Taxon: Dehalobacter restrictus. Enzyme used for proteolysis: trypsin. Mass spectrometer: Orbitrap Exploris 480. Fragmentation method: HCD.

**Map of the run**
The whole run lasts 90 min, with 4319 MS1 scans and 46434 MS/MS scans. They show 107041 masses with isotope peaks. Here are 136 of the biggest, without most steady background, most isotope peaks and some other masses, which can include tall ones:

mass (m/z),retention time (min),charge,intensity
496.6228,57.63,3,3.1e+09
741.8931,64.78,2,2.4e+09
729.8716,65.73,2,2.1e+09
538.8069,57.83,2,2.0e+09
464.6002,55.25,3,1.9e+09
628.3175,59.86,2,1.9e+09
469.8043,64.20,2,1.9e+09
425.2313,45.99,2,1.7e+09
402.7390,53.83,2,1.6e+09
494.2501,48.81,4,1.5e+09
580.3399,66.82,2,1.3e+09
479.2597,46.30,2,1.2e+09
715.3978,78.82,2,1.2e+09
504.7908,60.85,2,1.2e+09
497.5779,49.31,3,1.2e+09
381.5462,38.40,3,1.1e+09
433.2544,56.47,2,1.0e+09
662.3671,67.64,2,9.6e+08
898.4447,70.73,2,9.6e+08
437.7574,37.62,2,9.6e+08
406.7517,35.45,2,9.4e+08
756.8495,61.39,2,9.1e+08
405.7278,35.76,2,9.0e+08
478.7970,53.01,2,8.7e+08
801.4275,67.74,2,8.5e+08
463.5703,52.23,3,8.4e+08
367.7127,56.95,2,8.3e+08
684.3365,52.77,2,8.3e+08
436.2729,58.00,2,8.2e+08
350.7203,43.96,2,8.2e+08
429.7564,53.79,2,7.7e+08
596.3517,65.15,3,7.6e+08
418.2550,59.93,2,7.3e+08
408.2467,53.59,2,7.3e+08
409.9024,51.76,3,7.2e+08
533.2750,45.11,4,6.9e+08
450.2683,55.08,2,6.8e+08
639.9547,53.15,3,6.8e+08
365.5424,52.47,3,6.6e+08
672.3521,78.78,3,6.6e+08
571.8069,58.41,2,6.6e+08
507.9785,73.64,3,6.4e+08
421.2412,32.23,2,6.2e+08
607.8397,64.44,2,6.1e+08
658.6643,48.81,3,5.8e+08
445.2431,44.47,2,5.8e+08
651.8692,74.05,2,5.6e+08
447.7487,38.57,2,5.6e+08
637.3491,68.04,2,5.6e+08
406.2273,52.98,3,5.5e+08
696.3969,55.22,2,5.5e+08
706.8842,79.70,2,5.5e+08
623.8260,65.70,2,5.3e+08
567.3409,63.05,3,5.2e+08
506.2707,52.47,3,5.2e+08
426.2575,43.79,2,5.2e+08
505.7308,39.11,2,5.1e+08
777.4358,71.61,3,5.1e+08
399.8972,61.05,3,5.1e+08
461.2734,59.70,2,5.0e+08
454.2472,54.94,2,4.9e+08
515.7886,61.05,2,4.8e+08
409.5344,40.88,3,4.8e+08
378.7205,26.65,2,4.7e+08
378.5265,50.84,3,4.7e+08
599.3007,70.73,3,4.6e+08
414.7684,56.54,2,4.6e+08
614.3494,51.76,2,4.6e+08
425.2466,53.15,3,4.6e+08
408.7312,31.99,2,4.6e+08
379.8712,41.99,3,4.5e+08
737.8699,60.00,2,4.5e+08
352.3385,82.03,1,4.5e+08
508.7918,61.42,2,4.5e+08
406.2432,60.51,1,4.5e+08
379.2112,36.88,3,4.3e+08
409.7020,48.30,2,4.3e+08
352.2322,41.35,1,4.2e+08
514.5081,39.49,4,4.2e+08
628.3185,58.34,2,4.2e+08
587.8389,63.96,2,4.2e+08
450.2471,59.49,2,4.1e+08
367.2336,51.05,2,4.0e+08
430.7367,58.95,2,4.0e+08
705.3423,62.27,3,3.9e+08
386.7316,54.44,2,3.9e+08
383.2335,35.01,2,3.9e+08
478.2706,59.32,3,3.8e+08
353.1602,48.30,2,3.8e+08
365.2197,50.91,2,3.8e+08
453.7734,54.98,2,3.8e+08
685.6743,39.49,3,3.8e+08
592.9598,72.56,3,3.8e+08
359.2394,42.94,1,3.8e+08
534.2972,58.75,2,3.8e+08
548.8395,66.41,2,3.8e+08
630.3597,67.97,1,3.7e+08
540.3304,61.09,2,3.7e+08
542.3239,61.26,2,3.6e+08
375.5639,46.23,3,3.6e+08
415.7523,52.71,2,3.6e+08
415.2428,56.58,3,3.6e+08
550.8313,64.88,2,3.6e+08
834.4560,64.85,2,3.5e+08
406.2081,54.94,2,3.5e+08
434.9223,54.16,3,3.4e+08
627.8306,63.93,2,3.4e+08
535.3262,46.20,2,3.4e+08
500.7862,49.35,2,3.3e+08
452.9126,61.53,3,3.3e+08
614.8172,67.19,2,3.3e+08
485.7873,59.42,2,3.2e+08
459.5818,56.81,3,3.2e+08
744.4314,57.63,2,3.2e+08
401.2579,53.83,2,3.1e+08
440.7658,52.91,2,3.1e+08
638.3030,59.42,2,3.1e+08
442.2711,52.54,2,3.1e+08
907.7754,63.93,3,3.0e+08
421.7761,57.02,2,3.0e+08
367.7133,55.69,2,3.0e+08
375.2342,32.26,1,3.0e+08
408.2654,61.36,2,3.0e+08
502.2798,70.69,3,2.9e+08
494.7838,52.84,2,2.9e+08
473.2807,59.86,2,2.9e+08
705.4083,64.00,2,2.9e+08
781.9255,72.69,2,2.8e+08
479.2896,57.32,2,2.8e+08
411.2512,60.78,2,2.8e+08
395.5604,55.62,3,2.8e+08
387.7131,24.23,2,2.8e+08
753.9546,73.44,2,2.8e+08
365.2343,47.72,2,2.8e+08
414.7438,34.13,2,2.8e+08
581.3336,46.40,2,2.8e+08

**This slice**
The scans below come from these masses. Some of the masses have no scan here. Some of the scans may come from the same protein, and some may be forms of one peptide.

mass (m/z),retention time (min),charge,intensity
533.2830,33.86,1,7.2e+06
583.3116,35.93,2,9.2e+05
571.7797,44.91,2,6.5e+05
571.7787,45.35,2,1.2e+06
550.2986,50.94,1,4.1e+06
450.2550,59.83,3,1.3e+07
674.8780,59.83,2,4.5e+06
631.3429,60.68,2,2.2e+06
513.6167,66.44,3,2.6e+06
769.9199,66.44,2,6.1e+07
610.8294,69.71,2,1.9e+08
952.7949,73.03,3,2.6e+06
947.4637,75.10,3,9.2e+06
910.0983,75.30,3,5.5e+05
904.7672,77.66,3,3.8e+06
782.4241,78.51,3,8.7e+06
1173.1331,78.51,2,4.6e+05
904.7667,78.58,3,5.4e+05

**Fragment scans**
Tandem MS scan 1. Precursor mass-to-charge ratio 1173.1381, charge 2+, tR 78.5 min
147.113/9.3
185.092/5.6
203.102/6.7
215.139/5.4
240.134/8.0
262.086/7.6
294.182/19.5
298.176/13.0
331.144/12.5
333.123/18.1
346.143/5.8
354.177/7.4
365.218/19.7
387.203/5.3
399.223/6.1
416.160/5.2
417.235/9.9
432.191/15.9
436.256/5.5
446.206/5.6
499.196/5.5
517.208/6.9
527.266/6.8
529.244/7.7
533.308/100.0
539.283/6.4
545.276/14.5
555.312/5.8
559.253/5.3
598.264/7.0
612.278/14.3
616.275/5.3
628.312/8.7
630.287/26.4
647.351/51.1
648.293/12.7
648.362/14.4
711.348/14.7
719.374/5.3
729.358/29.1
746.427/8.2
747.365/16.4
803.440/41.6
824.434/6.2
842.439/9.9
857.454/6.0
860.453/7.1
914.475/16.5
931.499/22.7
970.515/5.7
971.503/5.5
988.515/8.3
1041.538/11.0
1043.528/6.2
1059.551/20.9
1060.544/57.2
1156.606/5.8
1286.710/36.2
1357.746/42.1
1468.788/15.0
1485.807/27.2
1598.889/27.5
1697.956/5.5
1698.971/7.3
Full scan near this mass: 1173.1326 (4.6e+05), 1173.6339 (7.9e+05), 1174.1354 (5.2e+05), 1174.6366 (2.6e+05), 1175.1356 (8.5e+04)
Peak identities: y1 +K (147.113); y2 +F (294.182); y3 +A (365.218); y4 +A (436.256); y5 +P (533.308); y6 +N (647.351); y7 +V (746.427); y8 +G (803.440); y9 +Q (931.499); y10 +E (1060.544); y12 +LL (1286.710); y13 +A (1357.746); y14 +Q (1485.807); y15 +L (1598.889); y16 +V (1697.956); b2 +TT (203.102); b4 +IT (417.235); b7 +C(+57.02)AV (747.365); b8 +L (860.453); b9 +Q (988.515); b10 +A (1059.551); y9-NH3 (914.475); y11-NH3 (1156.606); y14-NH3 (1468.788); b2-H2O (185.092); b3-H2O (298.176); b4-H2O (399.223); b5-H2O (559.253); b6-H2O (630.287); b7-H2O (729.358); b8-H2O (842.439); b10-H2O (1041.538); a7 (719.374); int TI (215.139); int PAA (240.134); int TC(+57.02) (262.086); int C(+57.02)AV (331.144); int TC(+57.02)A (333.123); int NPAA (354.177); int PAAF (387.203); int TC(+57.02)AV (432.191); int ITC(+57.02)A (446.206); y16 isotope (1698.971)
Plausible peptides:
1. TTITC(+57.02)AVLQALLEQGVNPAAFK (highly likely, 90%)
Protein: Cobyrinate a,c-diamide synthase (cbiA, A0A857DJ70)

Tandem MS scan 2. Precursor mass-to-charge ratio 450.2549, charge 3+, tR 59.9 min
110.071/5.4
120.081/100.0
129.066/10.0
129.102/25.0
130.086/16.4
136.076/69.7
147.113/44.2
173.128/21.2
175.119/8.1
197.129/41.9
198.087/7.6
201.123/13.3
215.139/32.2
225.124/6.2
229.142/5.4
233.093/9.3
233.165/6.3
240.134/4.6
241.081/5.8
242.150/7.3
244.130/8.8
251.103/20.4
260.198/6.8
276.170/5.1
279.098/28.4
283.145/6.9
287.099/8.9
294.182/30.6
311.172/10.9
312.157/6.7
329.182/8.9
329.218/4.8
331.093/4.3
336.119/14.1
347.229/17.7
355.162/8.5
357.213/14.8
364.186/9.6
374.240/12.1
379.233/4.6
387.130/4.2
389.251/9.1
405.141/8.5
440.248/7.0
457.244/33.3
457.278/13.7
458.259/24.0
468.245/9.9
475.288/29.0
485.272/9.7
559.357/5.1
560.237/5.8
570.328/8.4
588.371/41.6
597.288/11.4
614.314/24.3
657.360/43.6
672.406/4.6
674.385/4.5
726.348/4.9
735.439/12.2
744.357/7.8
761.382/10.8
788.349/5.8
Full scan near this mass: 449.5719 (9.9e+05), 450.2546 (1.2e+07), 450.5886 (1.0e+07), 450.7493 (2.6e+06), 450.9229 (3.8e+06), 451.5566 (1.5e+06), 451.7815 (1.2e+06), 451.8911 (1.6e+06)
Peak identities: y1 +K (147.113); y2 +I (260.198); y3 +S (347.229); y4 +Q (475.288); y5 +I (588.371); y6 +F (735.439); b2 +KD (244.130); b3 +I (357.213); b4 +Q (485.272); b5 +E (614.314); b6 +F (761.382); y1-H2O (129.102); y1-NH3 (130.086); y4-H2O (457.278); y4-NH3 (458.259); y4-H2O++ (229.142); b4-NH3 (468.245); b5-NH3 (597.288); b6-NH3 (744.357); a3 (329.218); int SI-CO (173.128); int SI (201.123); int IQ (242.150); int IQS-H2O (311.172); int IQS (329.182); F immonium (120.081)
Plausible peptides:
1. KDIQEFIQSIK (almost certain, 99%)
Protein: PqqD family peptide modification chaperone (GQ588_09900, A0A857DKK4)
Probably co-isolated: RC(+57.02)GWLDAVITR [z=3] - y1 (175.119); y3 (389.251); y5 (559.357); b4 (560.237); y6 (674.385); b6 (788.349)

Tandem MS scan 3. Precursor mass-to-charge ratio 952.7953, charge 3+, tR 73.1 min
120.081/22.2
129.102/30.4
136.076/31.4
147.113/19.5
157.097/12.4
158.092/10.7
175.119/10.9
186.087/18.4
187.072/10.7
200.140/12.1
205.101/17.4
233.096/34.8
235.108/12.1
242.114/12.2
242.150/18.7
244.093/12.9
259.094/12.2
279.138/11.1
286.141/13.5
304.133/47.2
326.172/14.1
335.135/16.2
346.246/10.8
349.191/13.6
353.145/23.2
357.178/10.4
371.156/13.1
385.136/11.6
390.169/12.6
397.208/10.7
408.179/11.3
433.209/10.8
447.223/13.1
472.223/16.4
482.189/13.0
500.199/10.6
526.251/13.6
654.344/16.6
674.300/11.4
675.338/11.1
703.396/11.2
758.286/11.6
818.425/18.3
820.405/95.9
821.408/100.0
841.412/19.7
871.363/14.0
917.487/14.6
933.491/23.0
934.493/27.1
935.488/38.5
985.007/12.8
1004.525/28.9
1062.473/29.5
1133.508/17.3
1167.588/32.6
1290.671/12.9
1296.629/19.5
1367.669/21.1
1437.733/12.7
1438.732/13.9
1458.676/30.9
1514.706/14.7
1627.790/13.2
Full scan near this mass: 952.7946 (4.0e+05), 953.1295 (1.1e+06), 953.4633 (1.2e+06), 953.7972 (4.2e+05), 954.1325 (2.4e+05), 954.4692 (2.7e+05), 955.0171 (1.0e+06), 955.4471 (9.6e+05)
Peak identities: y1 +K (147.113); y3 +AK (346.246); y6 +EDI (703.396); y7 +D (818.425); y8 +V (917.487); y9 +S (1004.525); y10 +Y (1167.588); y11 +E (1296.629); y12 +A (1367.669); y13 +M(+15.99) (1514.706); y14 +L (1627.790); b2 +EG (187.072); y1-H2O (129.102); y12-H2O++ (675.338); b4-H2O (371.156); b5-H2O (500.199); b7-H2O (758.286); b8-H2O (871.363); Y immonium (136.076)
Plausible peptides:
1. EGTTEEELLQVLM(+15.99)AEYSVDEDIAKK (almost certain, 99%)
Protein: PqqD family peptide modification chaperone (GQ588_09900, A0A857DKK4)

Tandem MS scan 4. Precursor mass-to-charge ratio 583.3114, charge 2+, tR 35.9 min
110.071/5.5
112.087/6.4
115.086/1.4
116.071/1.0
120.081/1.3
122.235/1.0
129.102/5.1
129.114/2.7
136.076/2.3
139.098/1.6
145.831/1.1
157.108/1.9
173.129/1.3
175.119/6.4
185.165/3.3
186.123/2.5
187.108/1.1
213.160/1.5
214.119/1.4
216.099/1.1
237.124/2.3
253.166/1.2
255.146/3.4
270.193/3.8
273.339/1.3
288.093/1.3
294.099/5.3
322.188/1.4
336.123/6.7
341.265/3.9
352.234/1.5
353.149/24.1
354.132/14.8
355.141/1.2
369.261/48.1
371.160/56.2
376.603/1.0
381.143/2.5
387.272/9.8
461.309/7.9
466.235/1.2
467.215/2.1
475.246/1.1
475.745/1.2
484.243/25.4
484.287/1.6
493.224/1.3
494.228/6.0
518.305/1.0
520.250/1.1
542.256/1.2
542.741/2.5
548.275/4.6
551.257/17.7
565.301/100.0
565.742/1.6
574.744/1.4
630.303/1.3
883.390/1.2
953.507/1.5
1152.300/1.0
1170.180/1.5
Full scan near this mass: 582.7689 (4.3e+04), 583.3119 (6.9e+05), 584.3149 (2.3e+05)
Peak identities: nothing assigned
Plausible peptides: no reliable match

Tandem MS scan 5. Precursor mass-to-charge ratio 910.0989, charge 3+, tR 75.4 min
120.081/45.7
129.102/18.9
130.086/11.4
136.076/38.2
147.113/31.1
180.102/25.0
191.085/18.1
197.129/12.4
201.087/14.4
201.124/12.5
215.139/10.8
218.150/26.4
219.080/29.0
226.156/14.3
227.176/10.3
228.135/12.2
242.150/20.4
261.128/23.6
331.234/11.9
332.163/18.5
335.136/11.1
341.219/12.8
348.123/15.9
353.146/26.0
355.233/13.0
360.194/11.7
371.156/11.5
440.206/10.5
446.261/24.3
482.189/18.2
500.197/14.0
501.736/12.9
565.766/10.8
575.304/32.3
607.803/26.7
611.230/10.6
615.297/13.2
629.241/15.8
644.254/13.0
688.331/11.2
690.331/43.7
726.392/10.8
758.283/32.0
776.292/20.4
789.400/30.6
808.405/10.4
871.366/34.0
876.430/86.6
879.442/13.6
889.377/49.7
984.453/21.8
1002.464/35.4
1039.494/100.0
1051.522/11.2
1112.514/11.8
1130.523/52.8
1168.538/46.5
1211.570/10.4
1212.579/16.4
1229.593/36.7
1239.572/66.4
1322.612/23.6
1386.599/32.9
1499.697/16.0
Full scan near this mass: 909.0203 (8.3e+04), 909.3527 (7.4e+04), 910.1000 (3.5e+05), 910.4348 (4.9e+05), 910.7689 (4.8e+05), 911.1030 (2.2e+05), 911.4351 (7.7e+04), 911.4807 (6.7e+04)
Compared with scan 3, this peptide measures about 128.09 Da lighter. Shared peaks include scan 3's y1. Shifted by that mass: that scan's y3 to 218.150 (y2 here), y6 to 575.304 (y5 here), y7 to 690.331 (y6 here), y8 to 789.400 (y7 here), y9 to 876.430 (y8 here).
Peak identities: y1 +K (147.113); y2 +A (218.150); y3 +I (331.234); y4 +D (446.261); y5 +E (575.304); y6 +D (690.331); y7 +V (789.400); y8 +S (876.430); y9 +Y (1039.494); y10 +E (1168.538); y11 +A (1239.572); y12 +M(+15.99) (1386.599); y13 +L (1499.697); b7 (776.292); b8 +L (889.377); b9 +L (1002.464); b10 +Q (1130.523); b11 +V (1229.593); y1-H2O (129.102); y1-NH3 (130.086); y2-NH3 (201.124); y12-CH4SO (1322.612); b4-H2O (371.156); b5-H2O (500.197); b6-H2O (629.241); b7-H2O (758.283); b8-H2O (871.366); b9-H2O (984.453); b10-H2O (1112.514); b11-H2O (1211.570); int M(+15.99)A-CO (191.085); int AE (201.087); int M(+15.99)A (219.080); int LL (227.176); int QV (228.135); int LQ (242.150); int LM(+15.99) (261.128); int LM(+15.99)A (332.163); int LQV (341.219); int M(+15.99)AE (348.123); int LLQ (355.233); int VLM(+15.99) (360.194); Y immonium (136.076)
Plausible peptides:
1. EGTTEEELLQVLM(+15.99)AEYSVDEDIAK (almost certain, 99%)
Protein: PqqD family peptide modification chaperone (GQ588_09900, A0A857DKK4)

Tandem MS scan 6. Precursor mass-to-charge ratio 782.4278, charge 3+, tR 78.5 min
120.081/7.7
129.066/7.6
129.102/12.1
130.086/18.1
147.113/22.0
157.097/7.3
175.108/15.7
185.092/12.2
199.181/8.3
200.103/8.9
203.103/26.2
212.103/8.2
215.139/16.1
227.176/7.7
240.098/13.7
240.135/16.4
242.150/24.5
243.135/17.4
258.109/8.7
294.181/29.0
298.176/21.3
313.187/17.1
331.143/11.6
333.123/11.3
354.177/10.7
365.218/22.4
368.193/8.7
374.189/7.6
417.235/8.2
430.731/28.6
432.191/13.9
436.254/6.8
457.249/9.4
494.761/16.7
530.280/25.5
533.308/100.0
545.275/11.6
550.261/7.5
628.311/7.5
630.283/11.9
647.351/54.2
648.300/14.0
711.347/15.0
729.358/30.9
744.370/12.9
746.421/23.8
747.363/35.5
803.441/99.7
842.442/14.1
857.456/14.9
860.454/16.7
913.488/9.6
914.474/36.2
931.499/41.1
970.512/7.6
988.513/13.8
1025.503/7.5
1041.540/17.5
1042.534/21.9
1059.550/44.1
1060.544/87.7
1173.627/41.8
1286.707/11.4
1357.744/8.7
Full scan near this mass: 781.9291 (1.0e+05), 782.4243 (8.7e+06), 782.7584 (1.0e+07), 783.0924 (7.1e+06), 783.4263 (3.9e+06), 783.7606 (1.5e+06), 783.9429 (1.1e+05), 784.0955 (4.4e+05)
Same neutral mass as scan 1, in a different charge state and at about the same time. The peaks in common include scan 1's y5, y6, y7, y8, y9, y10, y12 and y13.
Peak identities: y1 +K (147.113); y2 +F (294.181); y3 +A (365.218); y4 +A (436.254); y5 +P (533.308); y6 +N (647.351); y7 +V (746.421); y8 +G (803.441); y9 +Q (931.499); y10 +E (1060.544); y11 +L (1173.627); y12 +L (1286.707); y13 +A (1357.744); b2 +TT (203.103); b4 +IT (417.235); b6 +C(+57.02)A (648.300); b7 +V (747.363); b8 +L (860.454); b9 +Q (988.513); b10 +A (1059.550); y1-H2O (129.102); y1-NH3 (130.086); y9-NH3 (914.474); b2-H2O (185.092); b3-H2O (298.176); b7-H2O (729.358); b8-H2O (842.442); b9-H2O (970.512); b10-H2O (1041.540); a2 (175.108); int GV (157.097); int LL-CO (199.181); int QA (200.103); int NP (212.103); int TI (215.139); int LL (227.176); int EQ-H2O (240.098); int PAA (240.135); int LQ (242.150); int LE (243.135); int EQ (258.109); int LQA (313.187); int C(+57.02)AV (331.143); int TC(+57.02)A (333.123); int NPAA (354.177); int GVNP (368.193); int TC(+57.02)AV (432.191); F immonium (120.081); b10-H2O isotope (1042.534)
Plausible peptides:
1. TTITC(+57.02)AVLQALLEQGVNPAAFK (highly likely, 90%)
Protein: Cobyrinate a,c-diamide synthase (cbiA, A0A857DJ70)

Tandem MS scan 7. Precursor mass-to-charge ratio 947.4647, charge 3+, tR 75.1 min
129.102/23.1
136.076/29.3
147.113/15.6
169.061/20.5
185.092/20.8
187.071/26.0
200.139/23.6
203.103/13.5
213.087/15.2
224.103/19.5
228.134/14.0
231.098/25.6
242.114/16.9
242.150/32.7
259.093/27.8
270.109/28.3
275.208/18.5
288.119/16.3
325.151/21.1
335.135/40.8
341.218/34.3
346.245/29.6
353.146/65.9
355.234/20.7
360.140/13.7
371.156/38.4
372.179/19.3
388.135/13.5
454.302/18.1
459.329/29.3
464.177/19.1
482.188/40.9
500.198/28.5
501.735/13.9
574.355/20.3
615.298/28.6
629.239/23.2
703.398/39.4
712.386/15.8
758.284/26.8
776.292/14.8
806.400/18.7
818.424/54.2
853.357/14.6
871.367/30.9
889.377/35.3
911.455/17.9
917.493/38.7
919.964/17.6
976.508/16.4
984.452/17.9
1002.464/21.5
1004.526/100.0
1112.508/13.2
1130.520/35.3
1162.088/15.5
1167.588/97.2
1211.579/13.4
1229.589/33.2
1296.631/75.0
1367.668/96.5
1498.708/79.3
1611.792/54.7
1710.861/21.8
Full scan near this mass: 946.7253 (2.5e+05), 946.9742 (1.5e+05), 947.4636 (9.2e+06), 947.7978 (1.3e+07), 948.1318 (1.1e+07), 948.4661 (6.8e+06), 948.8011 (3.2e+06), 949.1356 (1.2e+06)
Compared with scan 3, the neutral mass is about 15.99 Da lighter. Shared peaks include scan 3's y3, y6, y7, y8, y9, y10, y11 and y12. Shifted by that mass: scan 3's y13 to 1498.708, y14 to 1611.792.
Peak identities: y1 +K (147.113); y2 +K (275.208); y3 +A (346.245); y4 +I (459.329); y5 +D (574.355); y6 +E (703.398); y7 +D (818.424); y8 +V (917.493); y9 +S (1004.526); y10 +Y (1167.588); y11 +E (1296.631); y12 +A (1367.668); y13 +M (1498.708); y14 +L (1611.792); y14++ (806.400); y15 +V (1710.861); y16++ +Q (919.964); y17++ +L (976.508); y20++ +EEL (1162.088); b2 +EG (187.071); b3 +T (288.119); b7 (776.292); b8 +L (889.377); b9 +L (1002.464); b10 +Q (1130.520); b11 +V (1229.589); y1-H2O (129.102); y16-NH3++ (911.455); b2-H2O (169.061); b3-H2O (270.109); b4-H2O (371.156); b5-H2O (500.198); b6-H2O (629.239); b7-H2O (758.284); b8-H2O (871.367); b9-H2O (984.452); b10-H2O (1112.508); b11-H2O (1211.579); int TT-H2O (185.092); int AK (200.139); int TT (203.103); int TE-H2O (213.087); int QV (228.134); int TE (231.098); int LQ (242.150); int EE (259.093); int LQV (341.218); int LLQ (355.234); int TEE (360.140); int EEL (372.179); int EEE (388.135); int LLQV (454.302); Y immonium (136.076)
Plausible peptides:
1. EGTTEEELLQVLMAEYSVDEDIAKK (almost certain, 99%)
Protein: PqqD family peptide modification chaperone (GQ588_09900, A0A857DKK4)

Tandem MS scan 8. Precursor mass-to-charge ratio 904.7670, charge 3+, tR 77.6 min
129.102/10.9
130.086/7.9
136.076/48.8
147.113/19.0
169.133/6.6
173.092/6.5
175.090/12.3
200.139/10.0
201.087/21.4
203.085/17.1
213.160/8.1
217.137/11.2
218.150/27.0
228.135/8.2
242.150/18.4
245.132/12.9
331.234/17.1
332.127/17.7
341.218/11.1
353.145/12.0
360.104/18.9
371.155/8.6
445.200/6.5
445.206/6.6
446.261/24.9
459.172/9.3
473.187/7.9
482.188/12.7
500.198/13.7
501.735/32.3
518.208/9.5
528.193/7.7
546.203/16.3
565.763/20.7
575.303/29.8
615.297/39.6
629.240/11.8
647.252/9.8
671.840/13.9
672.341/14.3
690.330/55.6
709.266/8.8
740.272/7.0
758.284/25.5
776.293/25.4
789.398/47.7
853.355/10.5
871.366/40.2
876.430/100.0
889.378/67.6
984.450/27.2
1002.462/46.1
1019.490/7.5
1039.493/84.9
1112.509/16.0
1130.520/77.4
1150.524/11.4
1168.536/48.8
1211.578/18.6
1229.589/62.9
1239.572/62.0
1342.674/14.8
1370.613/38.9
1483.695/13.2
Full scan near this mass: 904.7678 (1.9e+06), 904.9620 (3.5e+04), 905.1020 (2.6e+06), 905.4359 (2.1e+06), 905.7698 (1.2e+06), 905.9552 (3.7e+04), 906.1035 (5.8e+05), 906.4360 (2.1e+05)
Compared with scan 5, the neutral mass is about 16.00 Da lighter. Shared peaks include scan 5's y4, y5, y6, y7, y8, y9, y10 and y11. Moved by the same mass: scan 5's y12 to 1370.613, y13 to 1483.695.
Peak identities: y1 +K (147.113); y2 +A (218.150); y3 +I (331.234); y4 +D (446.261); y5 +E (575.303); y6 +D (690.330); y7 +V (789.398); y8 +S (876.430); y9 +Y (1039.493); y10 +E (1168.536); y11 +A (1239.572); y12 +M (1370.613); y13 +L (1483.695); b5 (518.208); b6 +E (647.252); b7 +E (776.293); b8 +L (889.378); b9 +L (1002.462); b10 +Q (1130.520); b11 +V (1229.589); b12 +L (1342.674); y1-H2O (129.102); y1-NH3 (130.086); y2-H2O (200.139); y10-H2O (1150.524); b4-H2O (371.155); b5-H2O (500.198); b6-H2O (629.240); b7-H2O (758.284); b8-H2O (871.366); b9-H2O (984.450); b10-H2O (1112.509); b11-H2O (1211.578); int AE-CO (173.092); int MA-CO (175.090); int AE (201.087); int MA (203.085); int VL (213.160); int LM-CO (217.137); int QV (228.135); int LQ (242.150); int LM (245.132); int MAE (332.127); int LQV (341.218); int DED (360.104); int VDED (459.172); int DEDI (473.187); Y immonium (136.076)
Plausible peptides:
1. EGTTEEELLQVLMAEYSVDEDIAK (almost certain, 99%)
Protein: PqqD family peptide modification chaperone (GQ588_09900, A0A857DKK4)

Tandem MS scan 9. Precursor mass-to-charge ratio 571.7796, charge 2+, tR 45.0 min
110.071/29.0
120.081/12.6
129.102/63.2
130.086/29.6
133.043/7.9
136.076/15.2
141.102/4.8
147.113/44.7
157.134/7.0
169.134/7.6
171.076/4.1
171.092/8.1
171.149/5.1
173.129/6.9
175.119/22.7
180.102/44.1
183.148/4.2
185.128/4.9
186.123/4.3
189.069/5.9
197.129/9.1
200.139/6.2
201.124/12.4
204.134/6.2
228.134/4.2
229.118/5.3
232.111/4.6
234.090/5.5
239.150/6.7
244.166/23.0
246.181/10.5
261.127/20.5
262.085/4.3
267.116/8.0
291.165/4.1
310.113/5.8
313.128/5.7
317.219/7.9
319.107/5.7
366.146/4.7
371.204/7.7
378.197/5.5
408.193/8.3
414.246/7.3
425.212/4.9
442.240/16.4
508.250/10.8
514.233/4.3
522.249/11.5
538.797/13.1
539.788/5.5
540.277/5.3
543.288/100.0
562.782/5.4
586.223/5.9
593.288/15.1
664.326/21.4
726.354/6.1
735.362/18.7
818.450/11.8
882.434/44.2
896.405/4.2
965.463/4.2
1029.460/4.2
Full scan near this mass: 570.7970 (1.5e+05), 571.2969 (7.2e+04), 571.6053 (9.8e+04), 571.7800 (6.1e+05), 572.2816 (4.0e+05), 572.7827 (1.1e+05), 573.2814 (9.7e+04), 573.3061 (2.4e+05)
Peak identities: y1 +K (147.113); y2 +G (204.134); y3 +S (291.165); y4 +S (378.197); y6 +GS (522.249); y7 +A (593.288); y8 +A (664.326); y9 +A (735.362); y10 +F (882.434); y11 +M(+15.99) (1029.460); b2 +IM(+15.99) (261.127); b3 +F (408.193); y1-H2O (129.102); y1-NH3 (130.086); y2-H2O (186.123); y11-CH4SO (965.463); b2-CH4SO (197.129); int M(+15.99)FA (366.146); F immonium (120.081)
Plausible peptides:
1. IM(+15.99)FAAAGSSSGK (almost certain, 99%)
Protein: Cobyrinate a,c-diamide synthase (cbiA, A0A857DJ70)

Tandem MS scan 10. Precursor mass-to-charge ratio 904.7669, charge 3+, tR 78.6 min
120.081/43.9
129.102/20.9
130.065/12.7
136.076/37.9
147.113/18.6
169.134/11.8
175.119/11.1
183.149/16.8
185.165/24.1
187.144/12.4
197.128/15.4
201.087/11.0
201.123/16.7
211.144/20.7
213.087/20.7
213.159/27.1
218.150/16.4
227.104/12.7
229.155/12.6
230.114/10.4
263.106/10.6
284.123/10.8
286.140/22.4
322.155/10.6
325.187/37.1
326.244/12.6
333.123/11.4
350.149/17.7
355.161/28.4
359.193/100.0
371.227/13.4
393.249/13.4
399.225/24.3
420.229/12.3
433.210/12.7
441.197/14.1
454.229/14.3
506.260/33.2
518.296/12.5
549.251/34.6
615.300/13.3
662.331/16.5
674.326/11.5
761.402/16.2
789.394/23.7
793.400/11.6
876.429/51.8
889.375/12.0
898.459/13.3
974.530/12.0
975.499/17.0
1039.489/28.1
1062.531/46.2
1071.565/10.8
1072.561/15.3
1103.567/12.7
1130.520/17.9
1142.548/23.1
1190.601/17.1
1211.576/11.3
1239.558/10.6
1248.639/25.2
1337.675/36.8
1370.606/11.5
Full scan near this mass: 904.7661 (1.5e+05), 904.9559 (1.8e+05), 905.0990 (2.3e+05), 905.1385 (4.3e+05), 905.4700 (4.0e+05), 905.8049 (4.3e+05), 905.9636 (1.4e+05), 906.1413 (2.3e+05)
The same precursor as scan 8. Recurring here: scan 8's b10, y1, y2, y7, y8, y9, y11 and y12.
Peak identities: y1 +K (147.113); y2 +A (218.150); y7 (789.394); y8 +S (876.429); y9 +Y (1039.489); y11 +AE (1239.558); y12 +M (1370.606); b8 (889.375); b10 +LQ (1130.520); y1-H2O (129.102); y2-NH3 (201.123); b11-H2O (1211.576); Y immonium (136.076)
Plausible peptides:
1. EGTTEEELLQVLMAEYSVDEDIAK (highly likely, 90%)
Protein: PqqD family peptide modification chaperone (GQ588_09900, A0A857DKK4)

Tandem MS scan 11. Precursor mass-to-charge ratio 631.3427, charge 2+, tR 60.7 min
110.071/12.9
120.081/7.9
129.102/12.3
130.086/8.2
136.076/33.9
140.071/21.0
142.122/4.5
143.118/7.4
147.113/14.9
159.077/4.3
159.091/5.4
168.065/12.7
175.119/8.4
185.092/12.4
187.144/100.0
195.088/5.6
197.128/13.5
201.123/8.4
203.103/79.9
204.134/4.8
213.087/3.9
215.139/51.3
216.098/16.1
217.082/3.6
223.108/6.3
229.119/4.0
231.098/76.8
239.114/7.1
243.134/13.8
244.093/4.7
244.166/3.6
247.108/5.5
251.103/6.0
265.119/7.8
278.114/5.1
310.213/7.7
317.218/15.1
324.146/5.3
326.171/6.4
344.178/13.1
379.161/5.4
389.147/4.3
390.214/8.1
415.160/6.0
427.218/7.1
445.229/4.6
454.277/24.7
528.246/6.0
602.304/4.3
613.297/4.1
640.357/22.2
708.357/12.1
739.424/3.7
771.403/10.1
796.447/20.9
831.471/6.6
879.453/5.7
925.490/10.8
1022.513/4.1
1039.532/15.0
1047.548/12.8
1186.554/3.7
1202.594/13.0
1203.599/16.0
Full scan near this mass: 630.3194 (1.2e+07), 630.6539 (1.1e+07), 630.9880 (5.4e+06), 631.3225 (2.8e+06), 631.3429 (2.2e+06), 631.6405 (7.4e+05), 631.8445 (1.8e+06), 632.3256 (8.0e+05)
Peak identities: y1 +K (147.113); y2 +G (204.134); y3 +W (390.214); y8 (831.471); y10 +SE (1047.548); b2 +TL (215.139); y1-H2O (129.102); y1-NH3 (130.086); b2-H2O (197.128); a2 (187.144); int SGA (216.098); W immonium (159.091)
Plausible peptides:
1. TLSESGALLWGK (more likely than not, 70%)
2. something else (less likely, 30%)
Protein: PqqD family peptide modification chaperone (GQ588_09900, A0A857DKK4), if the peptide is right

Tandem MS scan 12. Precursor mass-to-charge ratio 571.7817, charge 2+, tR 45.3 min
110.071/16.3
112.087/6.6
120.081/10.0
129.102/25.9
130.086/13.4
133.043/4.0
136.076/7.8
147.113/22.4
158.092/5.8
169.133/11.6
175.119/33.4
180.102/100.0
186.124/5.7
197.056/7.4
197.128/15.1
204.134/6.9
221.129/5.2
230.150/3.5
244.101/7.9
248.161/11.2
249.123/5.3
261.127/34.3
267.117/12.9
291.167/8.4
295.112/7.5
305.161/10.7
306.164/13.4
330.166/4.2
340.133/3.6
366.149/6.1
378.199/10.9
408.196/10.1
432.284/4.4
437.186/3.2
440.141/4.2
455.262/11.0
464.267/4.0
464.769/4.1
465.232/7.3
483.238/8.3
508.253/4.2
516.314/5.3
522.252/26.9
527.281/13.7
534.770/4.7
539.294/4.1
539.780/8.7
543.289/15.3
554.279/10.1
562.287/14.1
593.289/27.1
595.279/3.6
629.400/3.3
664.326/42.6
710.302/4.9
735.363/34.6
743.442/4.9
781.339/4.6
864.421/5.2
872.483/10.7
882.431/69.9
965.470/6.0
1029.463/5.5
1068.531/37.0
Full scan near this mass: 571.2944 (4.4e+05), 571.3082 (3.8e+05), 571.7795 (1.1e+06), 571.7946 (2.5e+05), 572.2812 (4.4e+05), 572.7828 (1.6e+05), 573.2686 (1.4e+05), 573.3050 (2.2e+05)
Same precursor as scan 9 and at about the same time. The peaks in common include that scan's y3, y4, y6, y7, y8, y9, y10 and y11.
Peak identities: y1 +K (147.113); y2 +G (204.134); y3 +S (291.167); y4 +S (378.199); y5 +S (465.232); y6 +G (522.252); y7 +A (593.289); y8 +A (664.326); y9 +A (735.363); y10 +F (882.431); y11 +M(+15.99) (1029.463); b2 +IM(+15.99) (261.127); b3 +F (408.196); y1-H2O (129.102); y1-NH3 (130.086); y2-H2O (186.124); y10-H2O (864.421); y11-CH4SO (965.470); b2-CH4SO (197.128); precursor-CH4SO++ (539.780); int M(+15.99)FA (366.149); int M(+15.99)FAA (437.186); F immonium (120.081)
Plausible peptides:
1. IM(+15.99)FAAAGSSSGK (almost certain, 99%)
Protein: Cobyrinate a,c-diamide synthase (cbiA, A0A857DJ70)

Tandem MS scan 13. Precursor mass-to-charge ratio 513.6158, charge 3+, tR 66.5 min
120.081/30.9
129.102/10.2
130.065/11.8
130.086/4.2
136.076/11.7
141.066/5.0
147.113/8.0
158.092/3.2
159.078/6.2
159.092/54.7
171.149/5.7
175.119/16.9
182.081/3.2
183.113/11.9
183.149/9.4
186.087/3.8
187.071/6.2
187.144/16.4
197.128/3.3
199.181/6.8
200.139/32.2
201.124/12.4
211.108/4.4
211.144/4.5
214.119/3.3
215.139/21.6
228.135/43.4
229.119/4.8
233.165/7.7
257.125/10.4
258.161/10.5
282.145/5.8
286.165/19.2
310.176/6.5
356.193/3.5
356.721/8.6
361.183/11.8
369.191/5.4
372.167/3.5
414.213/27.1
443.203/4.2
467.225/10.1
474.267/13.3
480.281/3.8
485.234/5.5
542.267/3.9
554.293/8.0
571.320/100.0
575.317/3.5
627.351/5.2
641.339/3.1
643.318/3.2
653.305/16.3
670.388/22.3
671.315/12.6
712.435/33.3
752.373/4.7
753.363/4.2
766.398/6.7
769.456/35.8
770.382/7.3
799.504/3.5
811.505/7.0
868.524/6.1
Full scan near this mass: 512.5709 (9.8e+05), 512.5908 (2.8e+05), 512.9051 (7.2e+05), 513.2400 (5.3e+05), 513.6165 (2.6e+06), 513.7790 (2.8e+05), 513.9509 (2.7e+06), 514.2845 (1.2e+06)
Peak identities: y1 +R (175.119); y3 +GE (361.183); y4 +L (474.267); y5 +P (571.320); y5++ (286.165); y6 +V (670.388); y7 +V (769.456); y8 +V (868.524); b2 +EV (229.119); b5 +AGQ (485.234); b6 +W (671.315); b7 +V (770.382); y1-NH3 (158.092); y5-NH3 (554.293); b2-H2O (211.108); b3-H2O (282.145); b5-H2O (467.225); b6-H2O (653.305); b7-H2O (752.373); b7-NH3 (753.363); a2 (201.124); a6 (643.318); int GE-CO (159.078); int PL-CO (183.149); int GQ (186.087); int GE (187.071); int VP (197.128); int PL (211.144); int VAG (228.135); int AGQ (257.125); int VAGQ (356.193); int GQW (372.167); int QWV (414.213); int AGQW (443.203); W immonium (159.092)
Plausible peptides:
1. EVAGQWVVVPLGER (almost certain, 99%)
Protein: PqqD family peptide modification chaperone (GQ588_09900, A0A857DKK4)

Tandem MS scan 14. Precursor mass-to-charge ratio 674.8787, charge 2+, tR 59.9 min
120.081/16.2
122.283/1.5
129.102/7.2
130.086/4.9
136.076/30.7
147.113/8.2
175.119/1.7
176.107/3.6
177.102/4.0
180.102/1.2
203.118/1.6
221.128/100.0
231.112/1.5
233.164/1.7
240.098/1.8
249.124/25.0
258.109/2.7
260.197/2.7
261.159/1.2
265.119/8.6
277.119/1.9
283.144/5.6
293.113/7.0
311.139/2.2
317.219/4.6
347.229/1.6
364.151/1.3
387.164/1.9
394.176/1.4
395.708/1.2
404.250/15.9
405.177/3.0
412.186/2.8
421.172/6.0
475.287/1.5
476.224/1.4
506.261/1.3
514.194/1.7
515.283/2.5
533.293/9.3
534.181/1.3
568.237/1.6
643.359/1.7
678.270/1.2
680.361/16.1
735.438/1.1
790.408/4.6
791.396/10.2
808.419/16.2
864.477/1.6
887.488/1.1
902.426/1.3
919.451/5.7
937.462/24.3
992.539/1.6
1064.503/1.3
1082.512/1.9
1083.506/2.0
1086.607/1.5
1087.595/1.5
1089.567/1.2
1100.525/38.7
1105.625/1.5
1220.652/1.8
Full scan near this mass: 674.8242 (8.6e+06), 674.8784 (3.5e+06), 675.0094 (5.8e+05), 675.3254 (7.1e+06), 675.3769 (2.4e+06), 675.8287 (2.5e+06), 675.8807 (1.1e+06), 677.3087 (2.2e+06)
Same neutral mass as scan 2, in a different charge state and at about the same time. Recurring here: that scan's y1, y2, y3, y4 and y6.
Peak identities: y1 +K (147.113); y2 +I (260.197); y3 +S (347.229); y4 +Q (475.287); y6 +FI (735.438); y7 +E (864.477); y8 +Q (992.539); y9 +I (1105.625); y10 +D (1220.652); y1-H2O (129.102); y1-NH3 (130.086); F immonium (120.081)
Plausible peptides:
1. KDIQEFIQSIK (highly likely, 90%)
Protein: PqqD family peptide modification chaperone (GQ588_09900, A0A857DKK4)
Probably co-isolated: TFYEQFESGLK [z=2] - b2 (249.124); y3 (317.219); y4 (404.250); b3 (412.186); y5 (533.293); y6 (680.361); y7 (808.419); y8 (937.462); y9 (1100.525)

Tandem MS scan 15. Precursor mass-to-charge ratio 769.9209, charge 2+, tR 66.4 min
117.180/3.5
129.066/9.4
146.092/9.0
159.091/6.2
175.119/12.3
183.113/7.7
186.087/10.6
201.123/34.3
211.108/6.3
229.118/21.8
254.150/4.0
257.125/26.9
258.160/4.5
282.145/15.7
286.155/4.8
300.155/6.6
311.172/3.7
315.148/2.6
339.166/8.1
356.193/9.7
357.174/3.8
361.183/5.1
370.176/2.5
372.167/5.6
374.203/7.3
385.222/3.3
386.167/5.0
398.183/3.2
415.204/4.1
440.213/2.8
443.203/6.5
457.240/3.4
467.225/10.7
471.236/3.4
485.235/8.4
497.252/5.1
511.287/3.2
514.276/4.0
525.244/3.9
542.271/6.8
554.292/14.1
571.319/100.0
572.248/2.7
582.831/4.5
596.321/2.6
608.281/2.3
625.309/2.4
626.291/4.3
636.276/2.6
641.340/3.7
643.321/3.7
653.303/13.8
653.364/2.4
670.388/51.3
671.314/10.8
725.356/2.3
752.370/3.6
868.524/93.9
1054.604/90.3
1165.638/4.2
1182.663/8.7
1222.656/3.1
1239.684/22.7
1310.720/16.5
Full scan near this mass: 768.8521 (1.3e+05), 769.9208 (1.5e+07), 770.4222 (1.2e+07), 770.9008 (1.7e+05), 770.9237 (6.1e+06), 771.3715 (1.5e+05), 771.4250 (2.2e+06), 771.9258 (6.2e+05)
Same neutral mass as scan 13, in a different charge state and at about the same time. Recurring here: scan 13's b2, b5, b6, y1, y3, y5, y6 and y8.
Peak identities: y1 +R (175.119); y3 +GE (361.183); y5 +PL (571.319); y6 +V (670.388); y8 +VV (868.524); y9 +W (1054.604); y10 +Q (1182.663); y11 +G (1239.684); y12 +A (1310.720); b2 +EV (229.118); b3 +A (300.155); b4 +G (357.174); b5 +Q (485.235); b6 +W (671.314); y4-NH3 (457.240); y5-NH3 (554.292); y6-NH3 (653.364); y10-NH3 (1165.638); y10-H2O++ (582.831); y11-NH3 (1222.656); b2-H2O (211.108); b3-H2O (282.145); b4-H2O (339.166); b5-H2O (467.225); b6-H2O (653.303); b7-H2O (752.370); a2 (201.123); a6 (643.321); int AG (129.066); int GQ (186.087); int AGQ (257.125); int WV-CO (258.160); int WV (286.155); int QW (315.148); int VAGQ (356.193); int GQW (372.167); int WVV (385.222); int AGQW (443.203); int GQWV (471.236); W immonium (159.091)
Plausible peptides:
1. EVAGQWVVVPLGER (almost certain, 99%)
Protein: PqqD family peptide modification chaperone (GQ588_09900, A0A857DKK4)

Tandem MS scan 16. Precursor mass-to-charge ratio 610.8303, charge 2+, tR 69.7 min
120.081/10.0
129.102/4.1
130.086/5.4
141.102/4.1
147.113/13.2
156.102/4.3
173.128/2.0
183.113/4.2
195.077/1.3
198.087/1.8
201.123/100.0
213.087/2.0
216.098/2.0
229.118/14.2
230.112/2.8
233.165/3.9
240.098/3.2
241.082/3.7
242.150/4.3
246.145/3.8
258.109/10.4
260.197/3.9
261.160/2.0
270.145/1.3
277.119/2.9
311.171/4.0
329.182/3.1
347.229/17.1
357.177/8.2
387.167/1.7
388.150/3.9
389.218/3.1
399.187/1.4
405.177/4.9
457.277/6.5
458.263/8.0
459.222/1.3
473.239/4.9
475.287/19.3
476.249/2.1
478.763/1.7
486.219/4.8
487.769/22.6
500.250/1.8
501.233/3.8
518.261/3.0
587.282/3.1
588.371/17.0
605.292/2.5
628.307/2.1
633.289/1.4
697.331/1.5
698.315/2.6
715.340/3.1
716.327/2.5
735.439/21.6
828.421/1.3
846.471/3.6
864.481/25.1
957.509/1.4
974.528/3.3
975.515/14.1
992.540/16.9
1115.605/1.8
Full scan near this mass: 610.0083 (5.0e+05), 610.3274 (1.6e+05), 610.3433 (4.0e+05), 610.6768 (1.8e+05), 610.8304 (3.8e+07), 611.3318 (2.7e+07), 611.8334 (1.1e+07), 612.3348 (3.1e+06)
Relative to scan 14, the neutral mass is about 128.10 Da lighter. Recurring here: that scan's y1, y2, y3, y4, y6, y7 and y8.
Peak identities: y1 +K (147.113); y2 +I (260.197); y3 +S (347.229); y4 +Q (475.287); y5 +I (588.371); y6 +F (735.439); y7 +E (864.481); y8 +Q (992.540); b2 +DI (229.118); b3 +Q (357.177); b4 +E (486.219); b5 +F (633.289); y1-H2O (129.102); y1-NH3 (130.086); y4-H2O (457.277); y4-NH3 (458.263); y7-H2O (846.471); y8-H2O (974.528); y8-NH3 (975.515); y8-H2O++ (487.769); a2 (201.123); a3 (329.182); a5 (605.292); int QS-H2O (198.087); int QS (216.098); int QE-CO (230.112); int FI-CO (233.165); int QE-H2O (240.098); int IQ (242.150); int QE (258.109); int FI (261.160); int EF (277.119); int QEF-H2O (387.167); int FIQ (389.218); int QEF (405.177); int FIQS (476.249); int IQEF (518.261); F immonium (120.081)
Plausible peptides:
1. DIQEFIQSIK (almost certain, 99%)
Protein: PqqD family peptide modification chaperone (GQ588_09900, A0A857DKK4)

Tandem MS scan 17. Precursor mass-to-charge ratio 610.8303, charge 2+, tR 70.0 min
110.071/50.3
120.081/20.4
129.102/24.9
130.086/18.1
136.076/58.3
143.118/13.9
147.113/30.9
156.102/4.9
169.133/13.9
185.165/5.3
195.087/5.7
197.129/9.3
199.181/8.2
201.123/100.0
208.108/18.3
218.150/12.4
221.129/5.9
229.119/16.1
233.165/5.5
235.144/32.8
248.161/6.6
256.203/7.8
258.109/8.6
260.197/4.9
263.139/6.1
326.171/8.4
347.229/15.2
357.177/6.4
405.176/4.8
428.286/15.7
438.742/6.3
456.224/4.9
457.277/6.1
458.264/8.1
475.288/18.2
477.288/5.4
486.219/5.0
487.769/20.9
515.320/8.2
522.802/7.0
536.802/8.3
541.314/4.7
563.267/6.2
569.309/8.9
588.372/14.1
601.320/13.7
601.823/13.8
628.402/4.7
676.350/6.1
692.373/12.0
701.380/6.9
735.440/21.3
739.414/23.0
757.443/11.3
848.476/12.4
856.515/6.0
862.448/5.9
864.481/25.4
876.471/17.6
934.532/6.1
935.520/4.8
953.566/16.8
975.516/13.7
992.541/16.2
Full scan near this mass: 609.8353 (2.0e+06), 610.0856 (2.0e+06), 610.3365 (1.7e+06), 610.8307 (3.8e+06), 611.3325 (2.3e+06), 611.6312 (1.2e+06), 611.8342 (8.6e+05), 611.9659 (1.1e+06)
Same precursor as scan 16 and at about the same time. The peaks in common include that scan's y1, y2, y3, y4, y5, y6, y7 and y8.
Peak identities: y1 +K (147.113); y2 +I (260.197); y3 +S (347.229); y4 +Q (475.288); y5 +I (588.372); y6 +F (735.440); y7 +E (864.481); y8 +Q (992.541); b2 +DI (229.119); b3 +Q (357.177); b4 +E (486.219); y1-H2O (129.102); y1-NH3 (130.086); y4-H2O (457.277); y4-NH3 (458.264); y8-NH3 (975.516); y8-H2O++ (487.769); a2 (201.123); precursor-H2O++ (601.823); int QE (258.109); int QEF (405.176); F immonium (120.081)
Plausible peptides:
1. DIQEFIQSIK (almost certain, 99%)
Protein: PqqD family peptide modification chaperone (GQ588_09900, A0A857DKK4)

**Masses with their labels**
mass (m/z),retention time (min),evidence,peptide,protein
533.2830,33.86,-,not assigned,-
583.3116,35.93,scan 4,not assigned,-
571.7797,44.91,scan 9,IM(+15.99)FAAAGSSSGK,cbiA
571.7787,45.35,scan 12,IM(+15.99)FAAAGSSSGK,cbiA
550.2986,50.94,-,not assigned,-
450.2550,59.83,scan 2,KDIQEFIQSIK,PqqD family peptide modification chaperone (A0A857DKK4)
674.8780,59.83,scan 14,KDIQEFIQSIK,PqqD family peptide modification chaperone (A0A857DKK4)
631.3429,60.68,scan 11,TLSESGALLWGK (uncertain),"PqqD family peptide modification chaperone (A0A857DKK4), if the peptide is right"
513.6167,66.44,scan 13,EVAGQWVVVPLGER,PqqD family peptide modification chaperone (A0A857DKK4)
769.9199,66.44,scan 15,EVAGQWVVVPLGER,PqqD family peptide modification chaperone (A0A857DKK4)
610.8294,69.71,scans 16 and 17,DIQEFIQSIK,PqqD family peptide modification chaperone (A0A857DKK4)
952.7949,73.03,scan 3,EGTTEEELLQVLM(+15.99)AEYSVDEDIAKK,PqqD family peptide modification chaperone (A0A857DKK4)
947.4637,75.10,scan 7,EGTTEEELLQVLMAEYSVDEDIAKK,PqqD family peptide modification chaperone (A0A857DKK4)
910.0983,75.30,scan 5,EGTTEEELLQVLM(+15.99)AEYSVDEDIAK,PqqD family peptide modification chaperone (A0A857DKK4)
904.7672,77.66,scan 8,EGTTEEELLQVLMAEYSVDEDIAK,PqqD family peptide modification chaperone (A0A857DKK4)
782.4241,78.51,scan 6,TTITC(+57.02)AVLQALLEQGVNPAAFK,cbiA
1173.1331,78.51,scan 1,TTITC(+57.02)AVLQALLEQGVNPAAFK,cbiA
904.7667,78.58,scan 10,EGTTEEELLQVLMAEYSVDEDIAK,PqqD family peptide modification chaperone (A0A857DKK4)

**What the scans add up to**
- Scans 1, 6, 9 and 12: 2 peptides of Cobyrinate a,c-diamide synthase (cbiA, A0A857DJ70). These scans cover residues 8-41 of its 456 residues.
- Scans 2, 3, 5, 7, 8, 10, 13, 14, 15, 16 and 17: 5 peptides of PqqD family peptide modification chaperone (GQ588_09900, A0A857DKK4). These scans cover residues 11-24 and 47-81 of its 88 residues. Scan 11 may belong here too.